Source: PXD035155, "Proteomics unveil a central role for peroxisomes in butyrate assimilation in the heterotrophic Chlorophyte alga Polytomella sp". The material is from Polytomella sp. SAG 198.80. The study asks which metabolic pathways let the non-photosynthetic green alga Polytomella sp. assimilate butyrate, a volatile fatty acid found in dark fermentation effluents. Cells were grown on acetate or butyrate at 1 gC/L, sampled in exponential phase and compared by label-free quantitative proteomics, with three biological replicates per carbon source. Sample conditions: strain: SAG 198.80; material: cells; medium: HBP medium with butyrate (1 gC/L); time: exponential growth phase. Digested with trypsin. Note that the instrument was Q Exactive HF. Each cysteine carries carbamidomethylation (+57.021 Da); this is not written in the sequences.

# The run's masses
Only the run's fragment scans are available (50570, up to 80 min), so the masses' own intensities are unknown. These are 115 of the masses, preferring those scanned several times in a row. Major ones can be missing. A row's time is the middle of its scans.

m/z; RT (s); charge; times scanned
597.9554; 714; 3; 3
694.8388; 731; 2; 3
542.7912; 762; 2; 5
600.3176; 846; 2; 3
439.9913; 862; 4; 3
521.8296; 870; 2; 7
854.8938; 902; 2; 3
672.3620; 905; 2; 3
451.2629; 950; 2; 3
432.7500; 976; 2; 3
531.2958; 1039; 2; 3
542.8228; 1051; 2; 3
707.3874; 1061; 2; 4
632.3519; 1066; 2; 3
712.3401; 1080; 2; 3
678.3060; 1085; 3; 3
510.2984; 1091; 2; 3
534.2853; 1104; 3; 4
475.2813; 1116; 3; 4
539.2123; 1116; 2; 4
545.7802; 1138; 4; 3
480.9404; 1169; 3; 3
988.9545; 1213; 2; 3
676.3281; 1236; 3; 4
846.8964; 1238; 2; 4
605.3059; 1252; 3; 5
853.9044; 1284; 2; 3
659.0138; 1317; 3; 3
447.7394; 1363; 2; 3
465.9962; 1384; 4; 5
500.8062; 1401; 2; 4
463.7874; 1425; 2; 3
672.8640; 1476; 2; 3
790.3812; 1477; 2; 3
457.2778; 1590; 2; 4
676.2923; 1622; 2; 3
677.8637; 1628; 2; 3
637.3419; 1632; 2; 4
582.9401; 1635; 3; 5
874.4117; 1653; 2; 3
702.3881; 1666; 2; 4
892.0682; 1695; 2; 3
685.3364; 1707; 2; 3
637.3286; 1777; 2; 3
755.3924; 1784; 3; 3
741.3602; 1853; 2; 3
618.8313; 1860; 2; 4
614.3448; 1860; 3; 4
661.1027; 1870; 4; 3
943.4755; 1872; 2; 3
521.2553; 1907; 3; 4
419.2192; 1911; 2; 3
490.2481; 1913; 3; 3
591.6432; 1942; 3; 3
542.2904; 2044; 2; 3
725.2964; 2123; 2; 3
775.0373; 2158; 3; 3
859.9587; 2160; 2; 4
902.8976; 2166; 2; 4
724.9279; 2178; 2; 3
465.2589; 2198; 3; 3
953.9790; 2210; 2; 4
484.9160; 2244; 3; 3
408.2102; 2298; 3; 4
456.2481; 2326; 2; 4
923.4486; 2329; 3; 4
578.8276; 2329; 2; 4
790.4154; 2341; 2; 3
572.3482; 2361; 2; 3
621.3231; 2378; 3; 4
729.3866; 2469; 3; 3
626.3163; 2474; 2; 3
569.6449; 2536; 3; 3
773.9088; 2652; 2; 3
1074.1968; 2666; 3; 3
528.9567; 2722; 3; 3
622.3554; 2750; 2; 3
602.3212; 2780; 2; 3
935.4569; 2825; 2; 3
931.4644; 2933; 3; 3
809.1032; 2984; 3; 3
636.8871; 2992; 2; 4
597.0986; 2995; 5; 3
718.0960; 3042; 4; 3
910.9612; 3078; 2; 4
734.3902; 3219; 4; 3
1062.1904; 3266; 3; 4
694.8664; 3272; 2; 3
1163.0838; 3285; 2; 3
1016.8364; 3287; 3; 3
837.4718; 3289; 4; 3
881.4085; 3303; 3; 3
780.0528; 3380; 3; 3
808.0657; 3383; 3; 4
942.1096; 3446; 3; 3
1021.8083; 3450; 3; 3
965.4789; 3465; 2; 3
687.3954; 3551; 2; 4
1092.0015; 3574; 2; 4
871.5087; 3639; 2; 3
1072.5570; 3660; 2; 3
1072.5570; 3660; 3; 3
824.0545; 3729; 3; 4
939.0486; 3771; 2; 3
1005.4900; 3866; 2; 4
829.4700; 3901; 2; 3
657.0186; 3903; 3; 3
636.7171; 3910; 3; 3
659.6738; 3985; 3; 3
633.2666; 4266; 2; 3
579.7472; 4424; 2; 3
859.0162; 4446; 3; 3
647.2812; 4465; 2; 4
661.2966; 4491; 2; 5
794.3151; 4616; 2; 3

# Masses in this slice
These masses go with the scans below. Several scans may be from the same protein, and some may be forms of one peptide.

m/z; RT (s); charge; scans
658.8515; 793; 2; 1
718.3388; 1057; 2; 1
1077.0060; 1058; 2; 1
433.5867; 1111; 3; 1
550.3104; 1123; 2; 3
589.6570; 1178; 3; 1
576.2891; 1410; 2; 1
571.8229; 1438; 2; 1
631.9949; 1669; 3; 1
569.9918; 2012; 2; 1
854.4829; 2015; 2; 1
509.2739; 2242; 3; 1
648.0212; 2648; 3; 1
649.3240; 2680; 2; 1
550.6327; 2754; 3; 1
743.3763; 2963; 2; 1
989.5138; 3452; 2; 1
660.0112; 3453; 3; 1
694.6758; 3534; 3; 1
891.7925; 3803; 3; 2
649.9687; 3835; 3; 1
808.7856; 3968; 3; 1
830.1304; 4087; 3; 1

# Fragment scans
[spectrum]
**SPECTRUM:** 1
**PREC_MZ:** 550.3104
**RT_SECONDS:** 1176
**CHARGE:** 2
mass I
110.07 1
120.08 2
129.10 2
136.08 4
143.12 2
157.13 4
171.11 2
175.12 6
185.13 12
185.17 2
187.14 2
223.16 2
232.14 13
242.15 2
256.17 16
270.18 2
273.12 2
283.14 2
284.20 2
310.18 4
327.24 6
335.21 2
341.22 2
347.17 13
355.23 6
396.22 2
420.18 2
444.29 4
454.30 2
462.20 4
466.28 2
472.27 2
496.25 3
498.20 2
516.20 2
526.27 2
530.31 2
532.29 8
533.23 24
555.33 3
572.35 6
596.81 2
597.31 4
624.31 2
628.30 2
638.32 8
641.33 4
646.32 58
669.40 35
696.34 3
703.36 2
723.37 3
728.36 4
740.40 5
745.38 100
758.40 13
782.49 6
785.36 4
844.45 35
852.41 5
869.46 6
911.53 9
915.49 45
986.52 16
Peak annotations:
mz,ion
175.12,y1 +R
232.14,y2 +G
347.17,y3 +D
462.20,y4 +D
533.23,y5 +A
646.32,y6 +I
745.38,y7 +V
844.45,y8 +V
915.49,y9 +A
986.52,y10 +A
185.13,b2 +LA
256.17,b3 +A
355.23,b4 +V
454.30,b5 +V
516.20,y5-NH3
628.30,y6-H2O
728.36,y7-NH3
157.13,a2
327.24,a4
143.12,int(AV-CO)
171.11,int(AV)
242.15,int(AAV)
270.18,int(AVV)
284.20,int(VIA)
341.22,int(AAVV)
Candidates:
#1 LAAVVIADDGR (confidence 0.99)
Protein: Uncharacterized protein (PPAR00522_LOCUS17100, A0A7S0YMV7, Polytomella parva)
Looks chimeric with: KQQQQVELPQGIVR/3 at m/z 550.98, with y4 444.29, y5 572.35, y6 669.40, b6 740.40, y7 782.49, y8 911.53

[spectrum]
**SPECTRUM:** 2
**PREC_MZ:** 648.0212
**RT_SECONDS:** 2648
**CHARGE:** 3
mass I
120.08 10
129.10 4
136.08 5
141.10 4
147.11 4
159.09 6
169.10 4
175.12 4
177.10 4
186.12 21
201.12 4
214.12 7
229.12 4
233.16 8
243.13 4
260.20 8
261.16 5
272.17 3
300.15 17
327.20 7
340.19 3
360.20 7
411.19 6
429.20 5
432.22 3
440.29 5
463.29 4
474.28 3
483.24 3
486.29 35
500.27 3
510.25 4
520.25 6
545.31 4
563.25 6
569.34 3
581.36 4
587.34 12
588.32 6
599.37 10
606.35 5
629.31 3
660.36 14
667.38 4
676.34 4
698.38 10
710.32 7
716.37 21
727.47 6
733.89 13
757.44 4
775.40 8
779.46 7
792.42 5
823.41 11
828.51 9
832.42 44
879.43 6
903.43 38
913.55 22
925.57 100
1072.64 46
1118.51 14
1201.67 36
Peak annotations:
mz,ion
147.11,y1 +K
260.20,y2 +L
486.29,y4 +PE
599.37,y5 +L
727.47,y6 +K
828.51,y7 +T
925.57,y8 +P
463.29,y8++
1072.64,y9 +F
1201.67,y10 +E
214.12,b2 +NV
129.10,y1-H2O
581.36,y5-H2O
186.12,a2
201.12,int(VE-CO)
229.12,int(VE)
243.13,int(LE)
300.15,int(EGL)
327.20,int(PTK)
340.19,int(LPE)
429.20,int(EGLE)
440.29,int(PTKL)
120.08,F immonium
Candidates:
#1 NVEGLEVEFPTKLPELK (confidence 0.99)
Protein: RNA helicase (PPAR00522_LOCUS5932, A0A7S0UVH6, Polytomella parva)

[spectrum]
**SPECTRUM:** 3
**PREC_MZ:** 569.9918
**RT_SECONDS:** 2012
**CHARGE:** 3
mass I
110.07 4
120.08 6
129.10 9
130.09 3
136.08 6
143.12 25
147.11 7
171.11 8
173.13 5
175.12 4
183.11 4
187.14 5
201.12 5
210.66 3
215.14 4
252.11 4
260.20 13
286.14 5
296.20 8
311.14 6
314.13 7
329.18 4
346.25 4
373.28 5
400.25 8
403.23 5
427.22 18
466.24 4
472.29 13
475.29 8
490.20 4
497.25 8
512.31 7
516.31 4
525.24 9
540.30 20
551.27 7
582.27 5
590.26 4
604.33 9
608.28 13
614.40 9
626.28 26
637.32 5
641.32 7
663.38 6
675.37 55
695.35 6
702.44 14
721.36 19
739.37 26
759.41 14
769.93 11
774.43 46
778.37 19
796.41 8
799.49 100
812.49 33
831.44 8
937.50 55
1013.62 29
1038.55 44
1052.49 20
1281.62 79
Peak annotations:
mz,ion
147.11,y1 +K
260.20,y2 +L
373.28,y3 +L
187.14,y3++
702.44,y6 +SEL
799.49,y7 +P
400.25,y7++
1013.62,y9 +TI
171.11,b2 +GL
695.35,b7
129.10,y1-H2O
130.09,y1-NH3
778.37,b8-H2O
143.12,a2
314.13,int(PSE)
427.22,int(IPSE)
540.30,int(PSELL)
110.07,H immonium
Candidates:
#1 GLSSVNHTIPSELLLK (confidence 0.99)
Protein: Uncharacterized protein (PPAR00522_LOCUS17100, A0A7S0YMV7, Polytomella parva)
Looks chimeric with: VTLLGDATYVAEEAKK/3 at m/z 569.98, with b2 201.12, y3 346.25, y4 475.29, y5 604.33, y6 675.37, y7 774.43, y8 937.50, y12 1281.62

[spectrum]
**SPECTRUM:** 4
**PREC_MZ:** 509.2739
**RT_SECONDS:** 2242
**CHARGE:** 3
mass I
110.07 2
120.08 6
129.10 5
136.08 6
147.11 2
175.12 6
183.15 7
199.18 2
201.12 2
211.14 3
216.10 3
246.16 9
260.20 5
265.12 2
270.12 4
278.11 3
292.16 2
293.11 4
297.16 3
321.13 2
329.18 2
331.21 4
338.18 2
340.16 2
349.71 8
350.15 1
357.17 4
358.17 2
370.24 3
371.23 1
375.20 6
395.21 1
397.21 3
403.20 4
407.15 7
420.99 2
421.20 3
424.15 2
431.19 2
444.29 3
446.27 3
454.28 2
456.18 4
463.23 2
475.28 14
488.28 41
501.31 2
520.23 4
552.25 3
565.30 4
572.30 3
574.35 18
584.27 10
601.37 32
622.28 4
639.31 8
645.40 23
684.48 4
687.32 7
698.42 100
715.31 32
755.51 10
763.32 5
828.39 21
Peak annotations:
mz,ion
175.12,y1 +R
246.16,y2 +A
375.20,y3 +E
488.28,y4 +I
601.37,y5 +I
698.42,y6 +P
349.71,y6++
292.16,b2 +KY
421.20,b3 +E
584.27,b4 +Y
715.31,b5 +M
828.39,b6 +I
463.23,b7++ +P
358.17,y3-NH3
403.20,b3-H2O
183.15,int(IP-CO)
211.14,int(IP)
265.12,int(YE-CO)
293.11,int(YE)
424.15,int(EYM)
456.18,int(YEY)
136.08,Y immonium
Candidates:
#1 KYEYMIPIIEAR (confidence 0.99)
Protein: RNA helicase (PPAR00522_LOCUS5932, A0A7S0UVH6, Polytomella parva)

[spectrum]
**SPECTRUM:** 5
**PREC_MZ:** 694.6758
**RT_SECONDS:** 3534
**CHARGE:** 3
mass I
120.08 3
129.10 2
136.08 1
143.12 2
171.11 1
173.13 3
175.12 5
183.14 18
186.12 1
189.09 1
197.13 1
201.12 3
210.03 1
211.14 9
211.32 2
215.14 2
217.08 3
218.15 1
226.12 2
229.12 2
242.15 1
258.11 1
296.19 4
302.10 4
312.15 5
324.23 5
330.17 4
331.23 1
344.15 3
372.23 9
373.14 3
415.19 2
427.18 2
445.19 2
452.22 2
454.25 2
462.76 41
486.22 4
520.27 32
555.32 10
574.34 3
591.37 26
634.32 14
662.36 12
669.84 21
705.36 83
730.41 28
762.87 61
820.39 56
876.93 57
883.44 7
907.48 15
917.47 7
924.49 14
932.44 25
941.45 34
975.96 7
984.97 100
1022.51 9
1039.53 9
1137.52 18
Peak annotations:
mz,ion
175.12,y1 +R
591.37,y4 +LFR
296.19,y4++
462.76,y7++ +FAD
1039.53,y8 +D
520.27,y8++
634.32,y10++ +ID
669.84,y11++ +A
705.36,y12++ +A
762.87,y13++ +D
820.39,y14++ +D
876.93,y15++ +L
941.45,y16++ +E
984.97,y17++ +S
201.12,b2 +IS
330.17,b3 +E
574.34,y4-NH3
907.48,y7-NH3
454.25,y7-NH3++
1022.51,y8-NH3
932.44,y16-H2O++
975.96,y17-H2O++
312.15,b3-H2O
173.13,a2
189.09,int(SE-CO)
217.08,int(SE)
229.12,int(LD)
258.11,int(DAA)
302.10,int(DDA)
344.15,int(LDD)
373.14,int(DDAA)
445.19,int(SELD)
120.08,F immonium
Candidates:
#1 ISELDDAAIDDFADLFRR (confidence 0.99)
Protein: Uncharacterized protein (PPAR00522_LOCUS17100, A0A7S0YMV7, Polytomella parva)

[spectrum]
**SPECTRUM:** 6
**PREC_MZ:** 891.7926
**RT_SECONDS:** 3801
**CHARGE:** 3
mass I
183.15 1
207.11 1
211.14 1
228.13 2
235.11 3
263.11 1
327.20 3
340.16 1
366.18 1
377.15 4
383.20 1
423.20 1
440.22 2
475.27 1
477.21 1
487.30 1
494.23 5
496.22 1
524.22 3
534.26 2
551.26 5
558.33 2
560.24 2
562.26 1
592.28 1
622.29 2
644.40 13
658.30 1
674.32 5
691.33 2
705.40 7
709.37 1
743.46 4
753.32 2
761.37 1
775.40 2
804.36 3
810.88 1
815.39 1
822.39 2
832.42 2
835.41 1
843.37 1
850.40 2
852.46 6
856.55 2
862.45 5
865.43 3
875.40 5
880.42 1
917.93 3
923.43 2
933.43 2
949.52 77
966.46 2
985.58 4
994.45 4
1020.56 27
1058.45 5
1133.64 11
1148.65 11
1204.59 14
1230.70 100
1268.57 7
Peak annotations:
mz,ion
487.30,y4
558.33,y5 +A
705.40,y6 +F
852.46,y7 +F
949.52,y8 +P
475.27,y8++
1020.56,y9 +A
1133.64,y10 +L
1230.70,y11 +P
235.11,b2 +SF
691.33,b7
560.24,b6-H2O
674.32,b7-NH3
804.36,b8-H2O
875.40,b9-H2O
207.11,a2
183.15,int(PL-CO)
211.14,int(PL)
340.16,int(PNQ)
366.18,int(PGPN)
494.23,int(PGPNQ)
Candidates:
#1 SFANTGLMAGPGPNQPLAPFFAALQR (confidence 0.90)
Protein: Uncharacterized protein (PPAR00522_LOCUS17100, A0A7S0YMV7, Polytomella parva)

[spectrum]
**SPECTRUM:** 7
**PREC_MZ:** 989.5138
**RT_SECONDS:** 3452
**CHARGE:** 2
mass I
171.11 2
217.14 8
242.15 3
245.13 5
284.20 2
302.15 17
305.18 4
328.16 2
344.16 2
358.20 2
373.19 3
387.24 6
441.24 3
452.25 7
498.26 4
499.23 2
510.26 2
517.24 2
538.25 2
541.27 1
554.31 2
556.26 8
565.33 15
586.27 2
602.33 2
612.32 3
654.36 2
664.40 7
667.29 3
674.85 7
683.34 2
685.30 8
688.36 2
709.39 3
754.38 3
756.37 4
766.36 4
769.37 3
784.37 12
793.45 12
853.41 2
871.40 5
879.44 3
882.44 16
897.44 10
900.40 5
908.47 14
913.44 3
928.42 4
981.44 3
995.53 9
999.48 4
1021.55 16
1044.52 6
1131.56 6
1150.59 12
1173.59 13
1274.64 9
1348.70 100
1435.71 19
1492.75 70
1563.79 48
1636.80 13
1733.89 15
Peak annotations:
mz,ion
305.18,y3 +SAK
452.25,y4 +F
565.33,y5 +L
664.40,y6 +V
793.45,y7 +E
908.47,y8 +D
1021.55,y9 +L
1150.59,y10 +E
1348.70,y12 +PT
674.85,y12++
1435.71,y13 +S
1492.75,y14 +G
1563.79,y15 +A
1733.89,y17 +GL
245.13,b2 +MI
302.15,b3 +G
612.32,b7-H2O
217.14,a2
242.15,int(GLA)
284.20,int(IGL)
556.26,int(PTELD)
685.30,int(PTELDE)
Candidates:
#1 MIGLAGSPTELDEVLFSAK (confidence 0.99)
Protein: Uncharacterized protein (PPAR00522_LOCUS17100, A0A7S0YMV7, Polytomella parva)
Looks chimeric with: IGHFVEAQILEALDVDYVDESEVLTPADEIHHINK/4 at m/z 990.50, with b2 171.11, b5 554.31, b7 754.38, b8 882.44, b9 995.53

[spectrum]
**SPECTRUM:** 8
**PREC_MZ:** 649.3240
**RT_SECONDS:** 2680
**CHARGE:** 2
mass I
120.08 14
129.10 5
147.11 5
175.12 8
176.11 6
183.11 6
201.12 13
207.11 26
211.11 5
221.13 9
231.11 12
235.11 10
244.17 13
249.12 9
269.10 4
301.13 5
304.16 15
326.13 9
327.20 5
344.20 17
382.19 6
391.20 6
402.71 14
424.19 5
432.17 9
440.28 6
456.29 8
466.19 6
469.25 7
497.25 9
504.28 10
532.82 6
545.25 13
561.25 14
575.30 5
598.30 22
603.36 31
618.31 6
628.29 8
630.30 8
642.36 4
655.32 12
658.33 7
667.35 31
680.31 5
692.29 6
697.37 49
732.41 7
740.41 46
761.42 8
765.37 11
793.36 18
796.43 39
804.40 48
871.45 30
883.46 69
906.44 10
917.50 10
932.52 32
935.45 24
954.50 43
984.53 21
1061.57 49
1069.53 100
Peak annotations:
mz,ion
175.12,y1 +R
469.25,y3 +FF
598.30,y4 +E
697.37,y5 +V
796.43,y6 +V
883.46,y7 +S
954.50,y8 +A
1069.53,y9 +D
211.11,b2-H2O
326.13,b3-H2O
201.12,a2
120.08,F immonium
Candidates:
#1 EVDASVVEFFR (confidence 0.99)
Protein: RNA helicase (PPAR00522_LOCUS5932, A0A7S0UVH6, Polytomella parva)

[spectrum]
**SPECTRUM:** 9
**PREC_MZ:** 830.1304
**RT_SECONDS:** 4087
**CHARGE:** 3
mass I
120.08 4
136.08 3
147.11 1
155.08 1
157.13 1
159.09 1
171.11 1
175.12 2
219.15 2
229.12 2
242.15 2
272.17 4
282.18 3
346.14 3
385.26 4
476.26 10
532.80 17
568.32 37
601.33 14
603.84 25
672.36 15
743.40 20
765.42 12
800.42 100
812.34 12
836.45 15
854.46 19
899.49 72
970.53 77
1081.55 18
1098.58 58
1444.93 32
Peak annotations:
mz,ion
175.12,y1 +R
272.17,y2 +P
385.26,y3 +L
601.33,y5 +SE
672.36,y6 +A
743.40,y7 +A
800.42,y8 +G
899.49,y9 +V
970.53,y10 +A
1098.58,y11 +Q
854.46,b9
1081.55,y11-NH3
765.42,b8-H2O
836.45,b9-H2O
171.11,int(AV)
242.15,int(IQ)
282.18,int(APL)
Candidates:
#1 APDVSVLTAPLAAAIQAVGAASELPR (confidence 0.90)
Protein: C-CAP/cofactor C-like domain-containing protein (PPAR00522_LOCUS22022, A0A7S0VUA1, Polytomella parva)

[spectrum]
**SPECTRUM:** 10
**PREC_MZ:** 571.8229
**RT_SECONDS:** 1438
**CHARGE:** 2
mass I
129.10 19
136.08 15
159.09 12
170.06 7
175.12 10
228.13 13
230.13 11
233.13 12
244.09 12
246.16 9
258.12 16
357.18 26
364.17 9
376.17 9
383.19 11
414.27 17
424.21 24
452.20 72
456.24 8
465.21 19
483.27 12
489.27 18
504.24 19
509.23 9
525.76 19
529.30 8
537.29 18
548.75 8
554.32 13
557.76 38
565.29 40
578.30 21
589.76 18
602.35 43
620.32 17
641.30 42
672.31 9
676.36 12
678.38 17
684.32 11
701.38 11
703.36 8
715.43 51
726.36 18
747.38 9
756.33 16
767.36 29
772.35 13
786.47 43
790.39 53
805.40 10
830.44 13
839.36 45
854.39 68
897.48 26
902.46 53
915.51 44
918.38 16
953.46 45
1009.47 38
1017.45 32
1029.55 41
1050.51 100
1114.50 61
Peak annotations:
mz,ion
489.27,y4
602.35,y5 +L
715.43,y6 +L
786.47,y7 +A
915.51,y8 +E
1029.55,y9 +N
228.13,b2 +IN
357.18,b3 +E
897.48,b8
129.10,y1-H2O
Candidates:
#1 INEALLDQVK (confidence 0.99)
Protein: RNA helicase (PPAR00522_LOCUS5932, A0A7S0UVH6, Polytomella parva)

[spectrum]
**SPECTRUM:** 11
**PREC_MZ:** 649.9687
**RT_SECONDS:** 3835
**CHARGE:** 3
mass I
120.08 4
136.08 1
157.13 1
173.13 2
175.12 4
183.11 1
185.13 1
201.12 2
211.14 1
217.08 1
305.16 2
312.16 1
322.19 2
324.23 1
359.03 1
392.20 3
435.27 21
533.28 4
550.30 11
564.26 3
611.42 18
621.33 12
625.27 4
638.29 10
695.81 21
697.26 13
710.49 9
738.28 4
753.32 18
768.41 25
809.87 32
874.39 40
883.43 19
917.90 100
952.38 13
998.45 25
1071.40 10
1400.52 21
Compared with scan 5, this peptide measures about 134.12 Da lighter. Shared peaks include scan 5's b2 and y1. Moved by the same mass, divided by the ion's charge: that scan's y13++ to 695.81 (y12++ here), y14++ to 753.32 (y13++ here), y15++ to 809.87 (y14++ here), y16++ to 874.39 (y15++ here), y17++ to 917.90 (y16++ here).
Peak annotations:
mz,ion
175.12,y1 +R
322.19,y2 +F
435.27,y3 +L
550.30,y4 +D
621.33,y5 +A
768.41,y6 +F
883.43,y7 +D
998.45,y8 +D
695.81,y12++
753.32,y13++ +D
809.87,y14++ +L
874.39,y15++ +E
917.90,y16++ +S
201.12,b2 +IS
305.16,y2-NH3
183.11,b2-H2O
312.16,b3-H2O
173.13,a2
157.13,int(AI-CO)
185.13,int(AI)
217.08,int(SE)
120.08,F immonium
Candidates:
#1 ISELDDAAIDDFADLFR with a sodium ion in place of a proton (+21.982 Da) (unlocalised) (confidence 0.90)
Protein: Uncharacterized protein (PPAR00522_LOCUS17100, A0A7S0YMV7, Polytomella parva)

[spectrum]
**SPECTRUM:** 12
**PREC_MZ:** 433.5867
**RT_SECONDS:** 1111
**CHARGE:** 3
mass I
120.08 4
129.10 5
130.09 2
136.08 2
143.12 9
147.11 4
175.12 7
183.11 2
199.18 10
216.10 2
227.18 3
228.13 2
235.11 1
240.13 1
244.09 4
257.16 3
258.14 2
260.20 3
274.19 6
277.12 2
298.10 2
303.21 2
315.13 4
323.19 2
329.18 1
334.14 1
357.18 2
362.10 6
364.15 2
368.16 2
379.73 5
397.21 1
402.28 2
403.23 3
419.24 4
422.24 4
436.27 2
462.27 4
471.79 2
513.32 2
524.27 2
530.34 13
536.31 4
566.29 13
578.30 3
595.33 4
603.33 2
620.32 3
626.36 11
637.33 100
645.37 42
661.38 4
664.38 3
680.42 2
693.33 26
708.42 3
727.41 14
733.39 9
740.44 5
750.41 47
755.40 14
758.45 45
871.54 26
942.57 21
Relative to scan 10, the neutral mass is about 156.11 Da heavier. The peaks in common include scan 10's b2 and b3. Moved by the same mass: scan 10's y4 to 645.37 (y5 here), y5 to 758.45 (y6 here), y6 to 871.54 (y7 here), y7 to 942.57 (y8 here).
Peak annotations:
mz,ion
175.12,y1 +R
303.21,y2 +K
402.28,y3 +V
530.34,y4 +Q
645.37,y5 +D
323.19,y5++
758.45,y6 +L
379.73,y6++
871.54,y7 +L
436.27,y7++
942.57,y8 +A
471.79,y8++
536.31,y9++ +E
228.13,b2 +IN
357.18,b3 +E
513.32,y4-NH3
257.16,y4-NH3++
740.44,y6-H2O
524.27,b5-NH3
329.18,a3
315.13,int(NEA)
Candidates:
#1 INEALLDQVKR (confidence 0.99)
Protein: RNA helicase (PPAR00522_LOCUS5932, A0A7S0UVH6, Polytomella parva)

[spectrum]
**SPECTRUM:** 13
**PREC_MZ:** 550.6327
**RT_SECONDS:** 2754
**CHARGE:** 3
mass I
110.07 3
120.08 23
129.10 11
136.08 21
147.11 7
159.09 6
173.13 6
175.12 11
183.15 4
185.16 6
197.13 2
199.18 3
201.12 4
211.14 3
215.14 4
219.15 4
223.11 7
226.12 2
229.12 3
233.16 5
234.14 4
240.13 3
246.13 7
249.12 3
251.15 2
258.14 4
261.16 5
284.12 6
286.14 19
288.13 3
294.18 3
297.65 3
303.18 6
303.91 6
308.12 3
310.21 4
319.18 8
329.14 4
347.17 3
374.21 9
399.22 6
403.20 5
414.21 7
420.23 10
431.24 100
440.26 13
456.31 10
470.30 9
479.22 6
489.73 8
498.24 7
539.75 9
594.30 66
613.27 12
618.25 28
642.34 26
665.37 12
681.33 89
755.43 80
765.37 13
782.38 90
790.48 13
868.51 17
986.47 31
Peak annotations:
mz,ion
175.12,y1 +R
303.18,y3 +GA
374.21,y4 +A
431.24,y5 +G
594.30,y6 +Y
297.65,y6++
681.33,y7 +S
782.38,y8 +T
286.14,b3 +DGL
399.22,b4 +L
642.34,b6 +KD
755.43,b7 +L
868.51,b8 +I
414.21,y5-NH3
665.37,b13-H2O++
258.14,a3
197.13,int(IT-H2O)
215.14,int(IT)
470.30,int(LLKD)
136.08,Y immonium
Candidates:
#1 DGLLKDLITSYGAGAR (confidence 0.99)
Protein: RNA helicase (PPAR00522_LOCUS5932, A0A7S0UVH6, Polytomella parva)

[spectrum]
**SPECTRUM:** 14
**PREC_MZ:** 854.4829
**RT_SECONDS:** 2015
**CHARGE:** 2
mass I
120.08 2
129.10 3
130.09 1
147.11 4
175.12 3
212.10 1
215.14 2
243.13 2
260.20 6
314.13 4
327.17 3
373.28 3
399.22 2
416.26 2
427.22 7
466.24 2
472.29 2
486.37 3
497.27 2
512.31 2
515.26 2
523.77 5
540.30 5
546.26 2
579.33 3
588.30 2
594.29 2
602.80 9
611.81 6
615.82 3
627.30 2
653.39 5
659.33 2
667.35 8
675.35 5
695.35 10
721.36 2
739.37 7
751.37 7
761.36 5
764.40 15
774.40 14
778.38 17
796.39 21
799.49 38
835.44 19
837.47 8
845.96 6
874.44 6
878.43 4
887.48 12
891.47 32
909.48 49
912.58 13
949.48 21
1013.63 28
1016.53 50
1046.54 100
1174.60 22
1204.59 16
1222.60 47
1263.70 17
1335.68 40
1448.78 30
The same neutral mass as scan 3, at another charge and at about the same time. The peaks in common include scan 3's b7, y1, y2, y3, y7 and y9.
Peak annotations:
mz,ion
147.11,y1 +K
260.20,y2 +L
373.28,y3 +L
486.37,y4 +L
799.49,y7 +PSE
912.58,y8 +I
1013.63,y9 +T
695.35,b7
796.39,b8 +T
909.48,b9 +I
1222.60,b12 +PSE
611.81,b12++
1335.68,b13 +L
1448.78,b14 +L
129.10,y1-H2O
130.09,y1-NH3
327.17,b4-H2O
778.38,b8-H2O
891.47,b9-H2O
1204.59,b12-H2O
602.80,b12-H2O++
659.33,b13-H2O++
667.35,a7
845.96,parent-NH3++
215.14,int(TI)
243.13,int(EL)
314.13,int(PSE)
399.22,int(TIPS)
427.22,int(IPSE)
466.24,int(NHTI)
540.30,int(PSELL)
653.39,int(PSELLL)
Candidates:
#1 GLSSVNHTIPSELLLK (confidence 0.90)
Protein: Uncharacterized protein (PPAR00522_LOCUS17100, A0A7S0YMV7, Polytomella parva)

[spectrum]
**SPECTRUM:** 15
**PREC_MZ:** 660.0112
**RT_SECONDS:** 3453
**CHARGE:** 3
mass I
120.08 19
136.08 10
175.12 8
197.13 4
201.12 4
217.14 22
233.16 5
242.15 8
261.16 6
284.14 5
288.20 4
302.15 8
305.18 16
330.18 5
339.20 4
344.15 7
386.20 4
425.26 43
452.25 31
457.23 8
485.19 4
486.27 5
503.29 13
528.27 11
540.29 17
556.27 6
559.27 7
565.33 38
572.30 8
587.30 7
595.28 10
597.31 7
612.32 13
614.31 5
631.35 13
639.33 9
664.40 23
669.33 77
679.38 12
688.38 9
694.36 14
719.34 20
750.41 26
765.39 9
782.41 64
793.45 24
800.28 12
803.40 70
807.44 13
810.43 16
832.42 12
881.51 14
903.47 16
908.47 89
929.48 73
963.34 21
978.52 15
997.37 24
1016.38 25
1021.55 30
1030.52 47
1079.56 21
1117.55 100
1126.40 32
The same neutral mass as scan 7, in a different charge state and at about the same time. The peaks in common include that scan's b3, y3, y4, y5, y6, y7, y8 and y9.
Peak annotations:
mz,ion
305.18,y3 +SAK
452.25,y4 +F
565.33,y5 +L
664.40,y6 +V
793.45,y7 +E
908.47,y8 +D
1021.55,y9 +L
302.15,b3 +MIG
486.27,b5 +LA
201.12,y2-NH3
284.14,b3-H2O
612.32,b7-H2O
810.43,b9-H2O
217.14,a2
242.15,int(GLA)
344.15,int(DEV)
457.23,int(LDEV)
120.08,F immonium
Candidates:
#1 MIGLAGSPTELDEVLFSAK (confidence 0.99)
Protein: Uncharacterized protein (PPAR00522_LOCUS17100, A0A7S0YMV7, Polytomella parva)

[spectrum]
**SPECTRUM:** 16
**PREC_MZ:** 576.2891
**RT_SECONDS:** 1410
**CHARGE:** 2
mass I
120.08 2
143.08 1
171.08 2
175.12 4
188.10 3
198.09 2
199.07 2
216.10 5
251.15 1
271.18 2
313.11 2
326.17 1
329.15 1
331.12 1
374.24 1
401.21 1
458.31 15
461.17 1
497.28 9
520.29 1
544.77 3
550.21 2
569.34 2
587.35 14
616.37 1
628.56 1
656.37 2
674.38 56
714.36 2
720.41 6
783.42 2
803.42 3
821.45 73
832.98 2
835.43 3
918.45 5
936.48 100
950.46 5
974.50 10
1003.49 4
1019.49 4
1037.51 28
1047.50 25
Peak annotations:
mz,ion
175.12,y1 +R
458.31,y4 +AVL
587.35,y5 +E
674.38,y6 +S
821.45,y7 +F
936.48,y8 +D
216.10,b2 +NT
331.12,b3 +D
271.18,y2-NH3
569.34,y5-H2O
656.37,y6-H2O
198.09,b2-H2O
199.07,b2-NH3
313.11,b3-H2O
461.17,b4-NH3
188.10,a2
120.08,F immonium
Candidates:
#1 NTDFSEAVLR (confidence 0.99)
Protein: Uncharacterized protein (PPAR00522_LOCUS17100, A0A7S0YMV7, Polytomella parva)

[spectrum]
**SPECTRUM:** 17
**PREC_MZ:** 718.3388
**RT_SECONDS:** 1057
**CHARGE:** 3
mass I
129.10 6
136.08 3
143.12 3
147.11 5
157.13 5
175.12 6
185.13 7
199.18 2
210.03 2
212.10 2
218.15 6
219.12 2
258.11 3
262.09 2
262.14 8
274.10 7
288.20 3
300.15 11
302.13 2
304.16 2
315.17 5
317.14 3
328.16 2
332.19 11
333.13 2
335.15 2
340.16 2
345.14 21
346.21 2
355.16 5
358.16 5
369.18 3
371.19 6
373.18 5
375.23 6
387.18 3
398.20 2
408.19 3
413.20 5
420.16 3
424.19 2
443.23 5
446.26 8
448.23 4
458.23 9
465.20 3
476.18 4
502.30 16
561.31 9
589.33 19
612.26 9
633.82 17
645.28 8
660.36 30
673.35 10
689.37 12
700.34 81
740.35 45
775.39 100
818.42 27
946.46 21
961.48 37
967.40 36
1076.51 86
Peak annotations:
mz,ion
147.11,y1 +K
218.15,y2 +A
332.19,y3 +N
502.30,y5 +GL
589.33,y6 +S
660.36,y7 +A
775.39,y8 +D
1076.51,y11 +DSV
185.13,b2 +LA
300.15,b3 +D
371.19,b4 +A
458.23,b5 +S
129.10,y1-H2O
315.17,y3-NH3
157.13,a2
258.11,int(ADA)
262.09,int(NM[+15.9949])
274.10,int(DAS)
302.13,int(VDS)
345.14,int(ADAS)
420.16,int(SANM[+15.9949])
476.18,int(NM[+15.9949]VD)
Candidates:
#1 LADASTSANM[+15.9949]VDSVDASGLNAK (confidence 0.99)
Protein: Uncharacterized protein (PPAR00522_LOCUS17100, A0A7S0YMV7, Polytomella parva)

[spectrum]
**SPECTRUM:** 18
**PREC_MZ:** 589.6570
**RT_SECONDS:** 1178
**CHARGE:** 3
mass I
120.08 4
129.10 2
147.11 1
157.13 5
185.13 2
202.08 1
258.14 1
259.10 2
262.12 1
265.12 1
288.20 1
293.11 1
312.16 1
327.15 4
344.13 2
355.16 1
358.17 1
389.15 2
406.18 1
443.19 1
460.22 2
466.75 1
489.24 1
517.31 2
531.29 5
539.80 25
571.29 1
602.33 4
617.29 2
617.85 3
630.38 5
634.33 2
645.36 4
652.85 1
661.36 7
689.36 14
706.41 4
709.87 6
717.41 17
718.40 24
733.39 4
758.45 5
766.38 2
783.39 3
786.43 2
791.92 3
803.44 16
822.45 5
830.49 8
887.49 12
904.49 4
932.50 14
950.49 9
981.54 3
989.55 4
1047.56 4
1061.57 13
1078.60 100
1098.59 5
Peak annotations:
mz,ion
147.11,y1 +K
981.54,y9
1078.60,y10 +P
539.80,y10++
617.85,y12++ +GV
661.36,y13++ +S
791.92,y15++ +FN
185.13,b2 +AI
689.36,b7
129.10,y1-H2O
258.14,y2-NH3
1061.57,y10-NH3
531.29,y10-NH3++
709.87,y14-NH3++
652.85,b13-H2O++
157.13,a2
202.08,int(NS)
259.10,int(NSG)
262.12,int(FN)
358.17,int(NSGV)
406.18,int(FNSG)
634.33,int(PGPRPE)
120.08,F immonium
Candidates:
#1 AIFNSGVPGPRPEVAQK (confidence 0.90)
Protein: Uncharacterized protein (PPAR00522_LOCUS17100, A0A7S0YMV7, Polytomella parva)

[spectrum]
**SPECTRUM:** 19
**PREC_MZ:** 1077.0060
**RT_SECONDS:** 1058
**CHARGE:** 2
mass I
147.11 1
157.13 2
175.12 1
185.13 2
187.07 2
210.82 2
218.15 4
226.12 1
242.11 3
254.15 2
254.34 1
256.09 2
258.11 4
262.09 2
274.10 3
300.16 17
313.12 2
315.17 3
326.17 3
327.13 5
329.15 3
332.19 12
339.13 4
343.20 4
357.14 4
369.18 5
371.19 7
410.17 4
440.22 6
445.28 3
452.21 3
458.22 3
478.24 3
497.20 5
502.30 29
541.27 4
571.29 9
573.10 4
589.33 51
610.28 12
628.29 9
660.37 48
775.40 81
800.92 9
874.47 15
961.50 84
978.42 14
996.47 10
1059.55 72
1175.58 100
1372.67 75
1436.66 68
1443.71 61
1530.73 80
The same neutral mass as scan 17, at another charge and at about the same time. Recurring here: that scan's b5, y1, y2, y3, y5, y6, y7 and y8.
Peak annotations:
mz,ion
147.11,y1 +K
218.15,y2 +A
332.19,y3 +N
445.28,y4 +L
502.30,y5 +G
589.33,y6 +S
660.37,y7 +A
775.40,y8 +D
874.47,y9 +V
961.50,y10 +S
1175.58,y12 +VD
1436.66,y14 +NM[+15.9949]
185.13,b2 +LA
300.16,b3 +D
371.19,b4 +A
458.22,b5 +S
978.42,b10
315.17,y3-NH3
1372.67,y14-CH4SO
1443.71,y15-CH4SO
1530.73,y16-CH4SO
440.22,b5-H2O
541.27,b6-H2O
157.13,a2
343.20,a4
187.07,int(AD)
256.09,int(DAS-H2O)
258.11,int(ADA)
262.09,int(NM[+15.9949])
274.10,int(DAS)
Candidates:
#1 LADASTSANM[+15.9949]VDSVDASGLNAK (confidence 0.99)
Protein: Uncharacterized protein (PPAR00522_LOCUS17100, A0A7S0YMV7, Polytomella parva)

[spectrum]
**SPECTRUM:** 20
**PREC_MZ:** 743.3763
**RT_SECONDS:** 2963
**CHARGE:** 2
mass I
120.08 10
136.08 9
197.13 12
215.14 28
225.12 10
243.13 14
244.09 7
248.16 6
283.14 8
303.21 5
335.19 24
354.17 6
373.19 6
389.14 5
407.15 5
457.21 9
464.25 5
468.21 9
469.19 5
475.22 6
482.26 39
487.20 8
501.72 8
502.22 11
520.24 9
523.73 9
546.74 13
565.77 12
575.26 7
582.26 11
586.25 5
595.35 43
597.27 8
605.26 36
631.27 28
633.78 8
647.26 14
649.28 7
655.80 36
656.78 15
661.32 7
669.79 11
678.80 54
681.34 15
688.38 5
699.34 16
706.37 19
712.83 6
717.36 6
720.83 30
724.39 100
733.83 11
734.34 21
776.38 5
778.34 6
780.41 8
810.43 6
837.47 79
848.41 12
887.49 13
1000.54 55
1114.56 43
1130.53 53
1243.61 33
Peak annotations:
mz,ion
248.16,y2 +TK
335.19,y3 +S
482.26,y4 +F
595.35,y5 +L
724.39,y6 +E
837.47,y7 +I
1000.54,y8 +Y
1243.61,y10 +EN
243.13,b2 +EL
649.28,b5 +ENY
464.25,y4-H2O
706.37,y6-H2O
225.12,b2-H2O
354.17,b3-H2O
468.21,b4-H2O
469.19,b4-NH3
631.27,b5-H2O
215.14,a2
244.09,int(EN)
389.14,int(ENY-H2O)
407.15,int(ENY)
520.24,int(LENY)
120.08,F immonium
136.08,Y immonium
Candidates:
#1 ELENYIELFSTK (confidence 0.99)
Protein: Uncharacterized protein (PPAR00522_LOCUS17100, A0A7S0YMV7, Polytomella parva)

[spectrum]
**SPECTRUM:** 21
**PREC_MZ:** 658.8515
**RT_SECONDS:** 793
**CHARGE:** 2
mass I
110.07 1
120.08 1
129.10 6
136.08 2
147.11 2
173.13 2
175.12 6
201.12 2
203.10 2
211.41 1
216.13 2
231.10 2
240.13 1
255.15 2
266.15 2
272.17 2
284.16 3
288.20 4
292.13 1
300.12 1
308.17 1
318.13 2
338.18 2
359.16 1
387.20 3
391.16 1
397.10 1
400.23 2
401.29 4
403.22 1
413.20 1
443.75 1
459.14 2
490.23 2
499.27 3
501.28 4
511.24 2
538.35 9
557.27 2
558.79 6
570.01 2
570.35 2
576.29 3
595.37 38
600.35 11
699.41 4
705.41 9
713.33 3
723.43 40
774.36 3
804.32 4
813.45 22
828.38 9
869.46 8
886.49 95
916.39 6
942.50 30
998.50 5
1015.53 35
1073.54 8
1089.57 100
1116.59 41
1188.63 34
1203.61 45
Peak annotations:
mz,ion
175.12,y1 +R
288.20,y2 +I
401.29,y3 +I
538.35,y4 +H
595.37,y5 +G
723.43,y6 +Q
886.49,y7 +Y
443.75,y7++
1015.53,y8 +E
1116.59,y9 +T
558.79,y9++
1203.61,y10 +S
201.12,b2 +LS
869.46,y7-NH3
998.50,y8-NH3
499.27,y8-H2O++
284.16,b3-H2O
413.20,b4-H2O
173.13,a2
203.10,int(TE-CO)
231.10,int(TE)
292.13,int(YQ)
300.12,int(STE-H2O)
308.17,int(GHI)
318.13,int(STE)
110.07,H immonium
136.08,Y immonium
Candidates:
#1 LSTEYQGHIIR (confidence 0.99)
Protein: Uncharacterized protein (PPAR00522_LOCUS17100, A0A7S0YMV7, Polytomella parva)

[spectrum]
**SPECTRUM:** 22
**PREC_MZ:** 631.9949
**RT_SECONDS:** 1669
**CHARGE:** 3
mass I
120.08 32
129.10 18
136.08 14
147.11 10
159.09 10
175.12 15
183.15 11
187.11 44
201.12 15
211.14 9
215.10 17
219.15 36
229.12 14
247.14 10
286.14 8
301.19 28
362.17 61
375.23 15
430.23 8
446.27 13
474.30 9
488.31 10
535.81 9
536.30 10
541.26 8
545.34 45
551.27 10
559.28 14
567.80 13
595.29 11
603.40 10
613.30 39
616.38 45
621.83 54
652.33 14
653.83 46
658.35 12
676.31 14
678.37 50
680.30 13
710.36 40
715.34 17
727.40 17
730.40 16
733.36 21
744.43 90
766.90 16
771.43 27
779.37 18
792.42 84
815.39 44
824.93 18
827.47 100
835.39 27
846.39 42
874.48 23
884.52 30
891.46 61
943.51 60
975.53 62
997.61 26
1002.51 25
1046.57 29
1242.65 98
Peak annotations:
mz,ion
175.12,y1 +R
375.23,y3 +TV
474.30,y4 +V
545.34,y5 +A
616.38,y6 +A
744.43,y7 +Q
891.46,y8 +M[+15.9949]
567.80,y10++ +DK
653.83,y12++ +GD
710.36,y13++ +I
766.90,y14++ +L
247.14,b2 +FV
362.17,b3 +D
727.40,y7-NH3
827.47,y8-CH4SO
559.28,y10-NH3++
621.83,y12-CH4SO++
678.37,y13-CH4SO++
219.15,a2
120.08,F immonium
Candidates:
#1 FVDLIGDDKM[+15.9949]QAAVTVR (confidence 0.99)
Protein: RNA helicase (PPAR00522_LOCUS5932, A0A7S0UVH6, Polytomella parva)

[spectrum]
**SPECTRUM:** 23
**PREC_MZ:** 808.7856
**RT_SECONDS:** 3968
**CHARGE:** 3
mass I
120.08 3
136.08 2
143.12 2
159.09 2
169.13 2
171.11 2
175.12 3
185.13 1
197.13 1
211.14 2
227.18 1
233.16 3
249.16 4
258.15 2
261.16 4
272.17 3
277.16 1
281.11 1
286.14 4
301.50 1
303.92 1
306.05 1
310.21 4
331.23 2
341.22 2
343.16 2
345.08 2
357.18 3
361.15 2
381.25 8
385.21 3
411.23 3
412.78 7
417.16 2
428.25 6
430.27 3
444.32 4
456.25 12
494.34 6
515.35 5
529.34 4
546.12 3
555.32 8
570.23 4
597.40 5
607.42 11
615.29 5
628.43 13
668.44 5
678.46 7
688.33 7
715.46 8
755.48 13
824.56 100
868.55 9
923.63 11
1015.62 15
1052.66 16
Peak annotations:
mz,ion
331.23,y3 +LAK
444.32,y4 +I
515.35,y5 +A
628.43,y6 +L
824.56,y8 +PV
412.78,y8++
923.63,y9 +V
1052.66,y10 +E
171.11,b2 +AV
286.14,b3 +D
343.16,b4 +G
456.25,b5 +L
555.32,b6 +V
143.12,a2
258.15,a3
428.25,a5
169.13,int(VP-CO)
185.13,int(LA)
197.13,int(VP)
227.18,int(IL)
310.21,int(PVL)
341.22,int(GLVA)
361.15,int(SSW)
381.25,int(PVLA)
385.21,int(VDGL)
417.16,int(DTAE)
494.34,int(PVLAI)
607.42,int(PVLAIL)
159.09,W immonium
Candidates:
#1 AVDGLVASSWVDTAEVPVLAILAK (confidence 0.99)
Protein: Uncharacterized protein (PPAR00522_LOCUS17100, A0A7S0YMV7, Polytomella parva)

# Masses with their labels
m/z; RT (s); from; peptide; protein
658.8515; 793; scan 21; LSTEYQGHIIR; Uncharacterized protein (A0A7S0YMV7)
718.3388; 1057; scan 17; LADASTSANM[+15.9949]VDSVDASGLNAK; Uncharacterized protein (A0A7S0YMV7)
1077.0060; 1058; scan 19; LADASTSANM[+15.9949]VDSVDASGLNAK; Uncharacterized protein (A0A7S0YMV7)
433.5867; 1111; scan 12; INEALLDQVKR; RNA helicase (A0A7S0UVH6)
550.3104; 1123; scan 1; LAAVVIADDGR; Uncharacterized protein (A0A7S0YMV7)
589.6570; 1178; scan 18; AIFNSGVPGPRPEVAQK; Uncharacterized protein (A0A7S0YMV7)
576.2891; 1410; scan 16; NTDFSEAVLR; Uncharacterized protein (A0A7S0YMV7)
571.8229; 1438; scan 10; INEALLDQVK; RNA helicase (A0A7S0UVH6)
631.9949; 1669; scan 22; FVDLIGDDKM[+15.9949]QAAVTVR; RNA helicase (A0A7S0UVH6)
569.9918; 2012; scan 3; GLSSVNHTIPSELLLK; Uncharacterized protein (A0A7S0YMV7)
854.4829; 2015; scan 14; GLSSVNHTIPSELLLK; Uncharacterized protein (A0A7S0YMV7)
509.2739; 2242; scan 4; KYEYMIPIIEAR; RNA helicase (A0A7S0UVH6)
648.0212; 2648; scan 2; NVEGLEVEFPTKLPELK; RNA helicase (A0A7S0UVH6)
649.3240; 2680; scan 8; EVDASVVEFFR; RNA helicase (A0A7S0UVH6)
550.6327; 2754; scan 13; DGLLKDLITSYGAGAR; RNA helicase (A0A7S0UVH6)
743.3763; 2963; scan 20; ELENYIELFSTK; Uncharacterized protein (A0A7S0YMV7)
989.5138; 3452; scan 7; MIGLAGSPTELDEVLFSAK; Uncharacterized protein (A0A7S0YMV7)
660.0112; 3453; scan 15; MIGLAGSPTELDEVLFSAK; Uncharacterized protein (A0A7S0YMV7)
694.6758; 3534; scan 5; ISELDDAAIDDFADLFRR; Uncharacterized protein (A0A7S0YMV7)
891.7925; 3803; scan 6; SFANTGLMAGPGPNQPLAPFFAALQR; Uncharacterized protein (A0A7S0YMV7)
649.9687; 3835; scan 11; ISELDDAAIDDFADLFR and a sodium ion in place of a proton (+21.982 Da), position not fixed by the fragments; Uncharacterized protein (A0A7S0YMV7)
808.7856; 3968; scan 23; AVDGLVASSWVDTAEVPVLAILAK; Uncharacterized protein (A0A7S0YMV7)
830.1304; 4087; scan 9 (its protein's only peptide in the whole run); APDVSVLTAPLAAAIQAVGAASELPR; C-CAP/cofactor C-like domain-containing protein (A0A7S0VUA1) (rests on one peptide)

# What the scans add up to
- Scans 1, 3, 5, 6, 7, 11, 14, 15, 16, 17, 18, 19, 20, 21 and 23: 12 peptides of Uncharacterized protein (PPAR00522_LOCUS17100, A0A7S0YMV7, Polytomella parva). These scans cover residues 80-126, 163-174, 186-212, 274-283, 297-318, 375-398, 440-465 and 471-488 of its 499 residues.
- Scans 2, 4, 8, 10, 12, 13 and 22: 7 peptides of RNA helicase (PPAR00522_LOCUS5932, A0A7S0UVH6, Polytomella parva). These scans cover residues 308-324, 336-351, 455-466, 496-506, 580-590 and 618-634 of its 647 residues.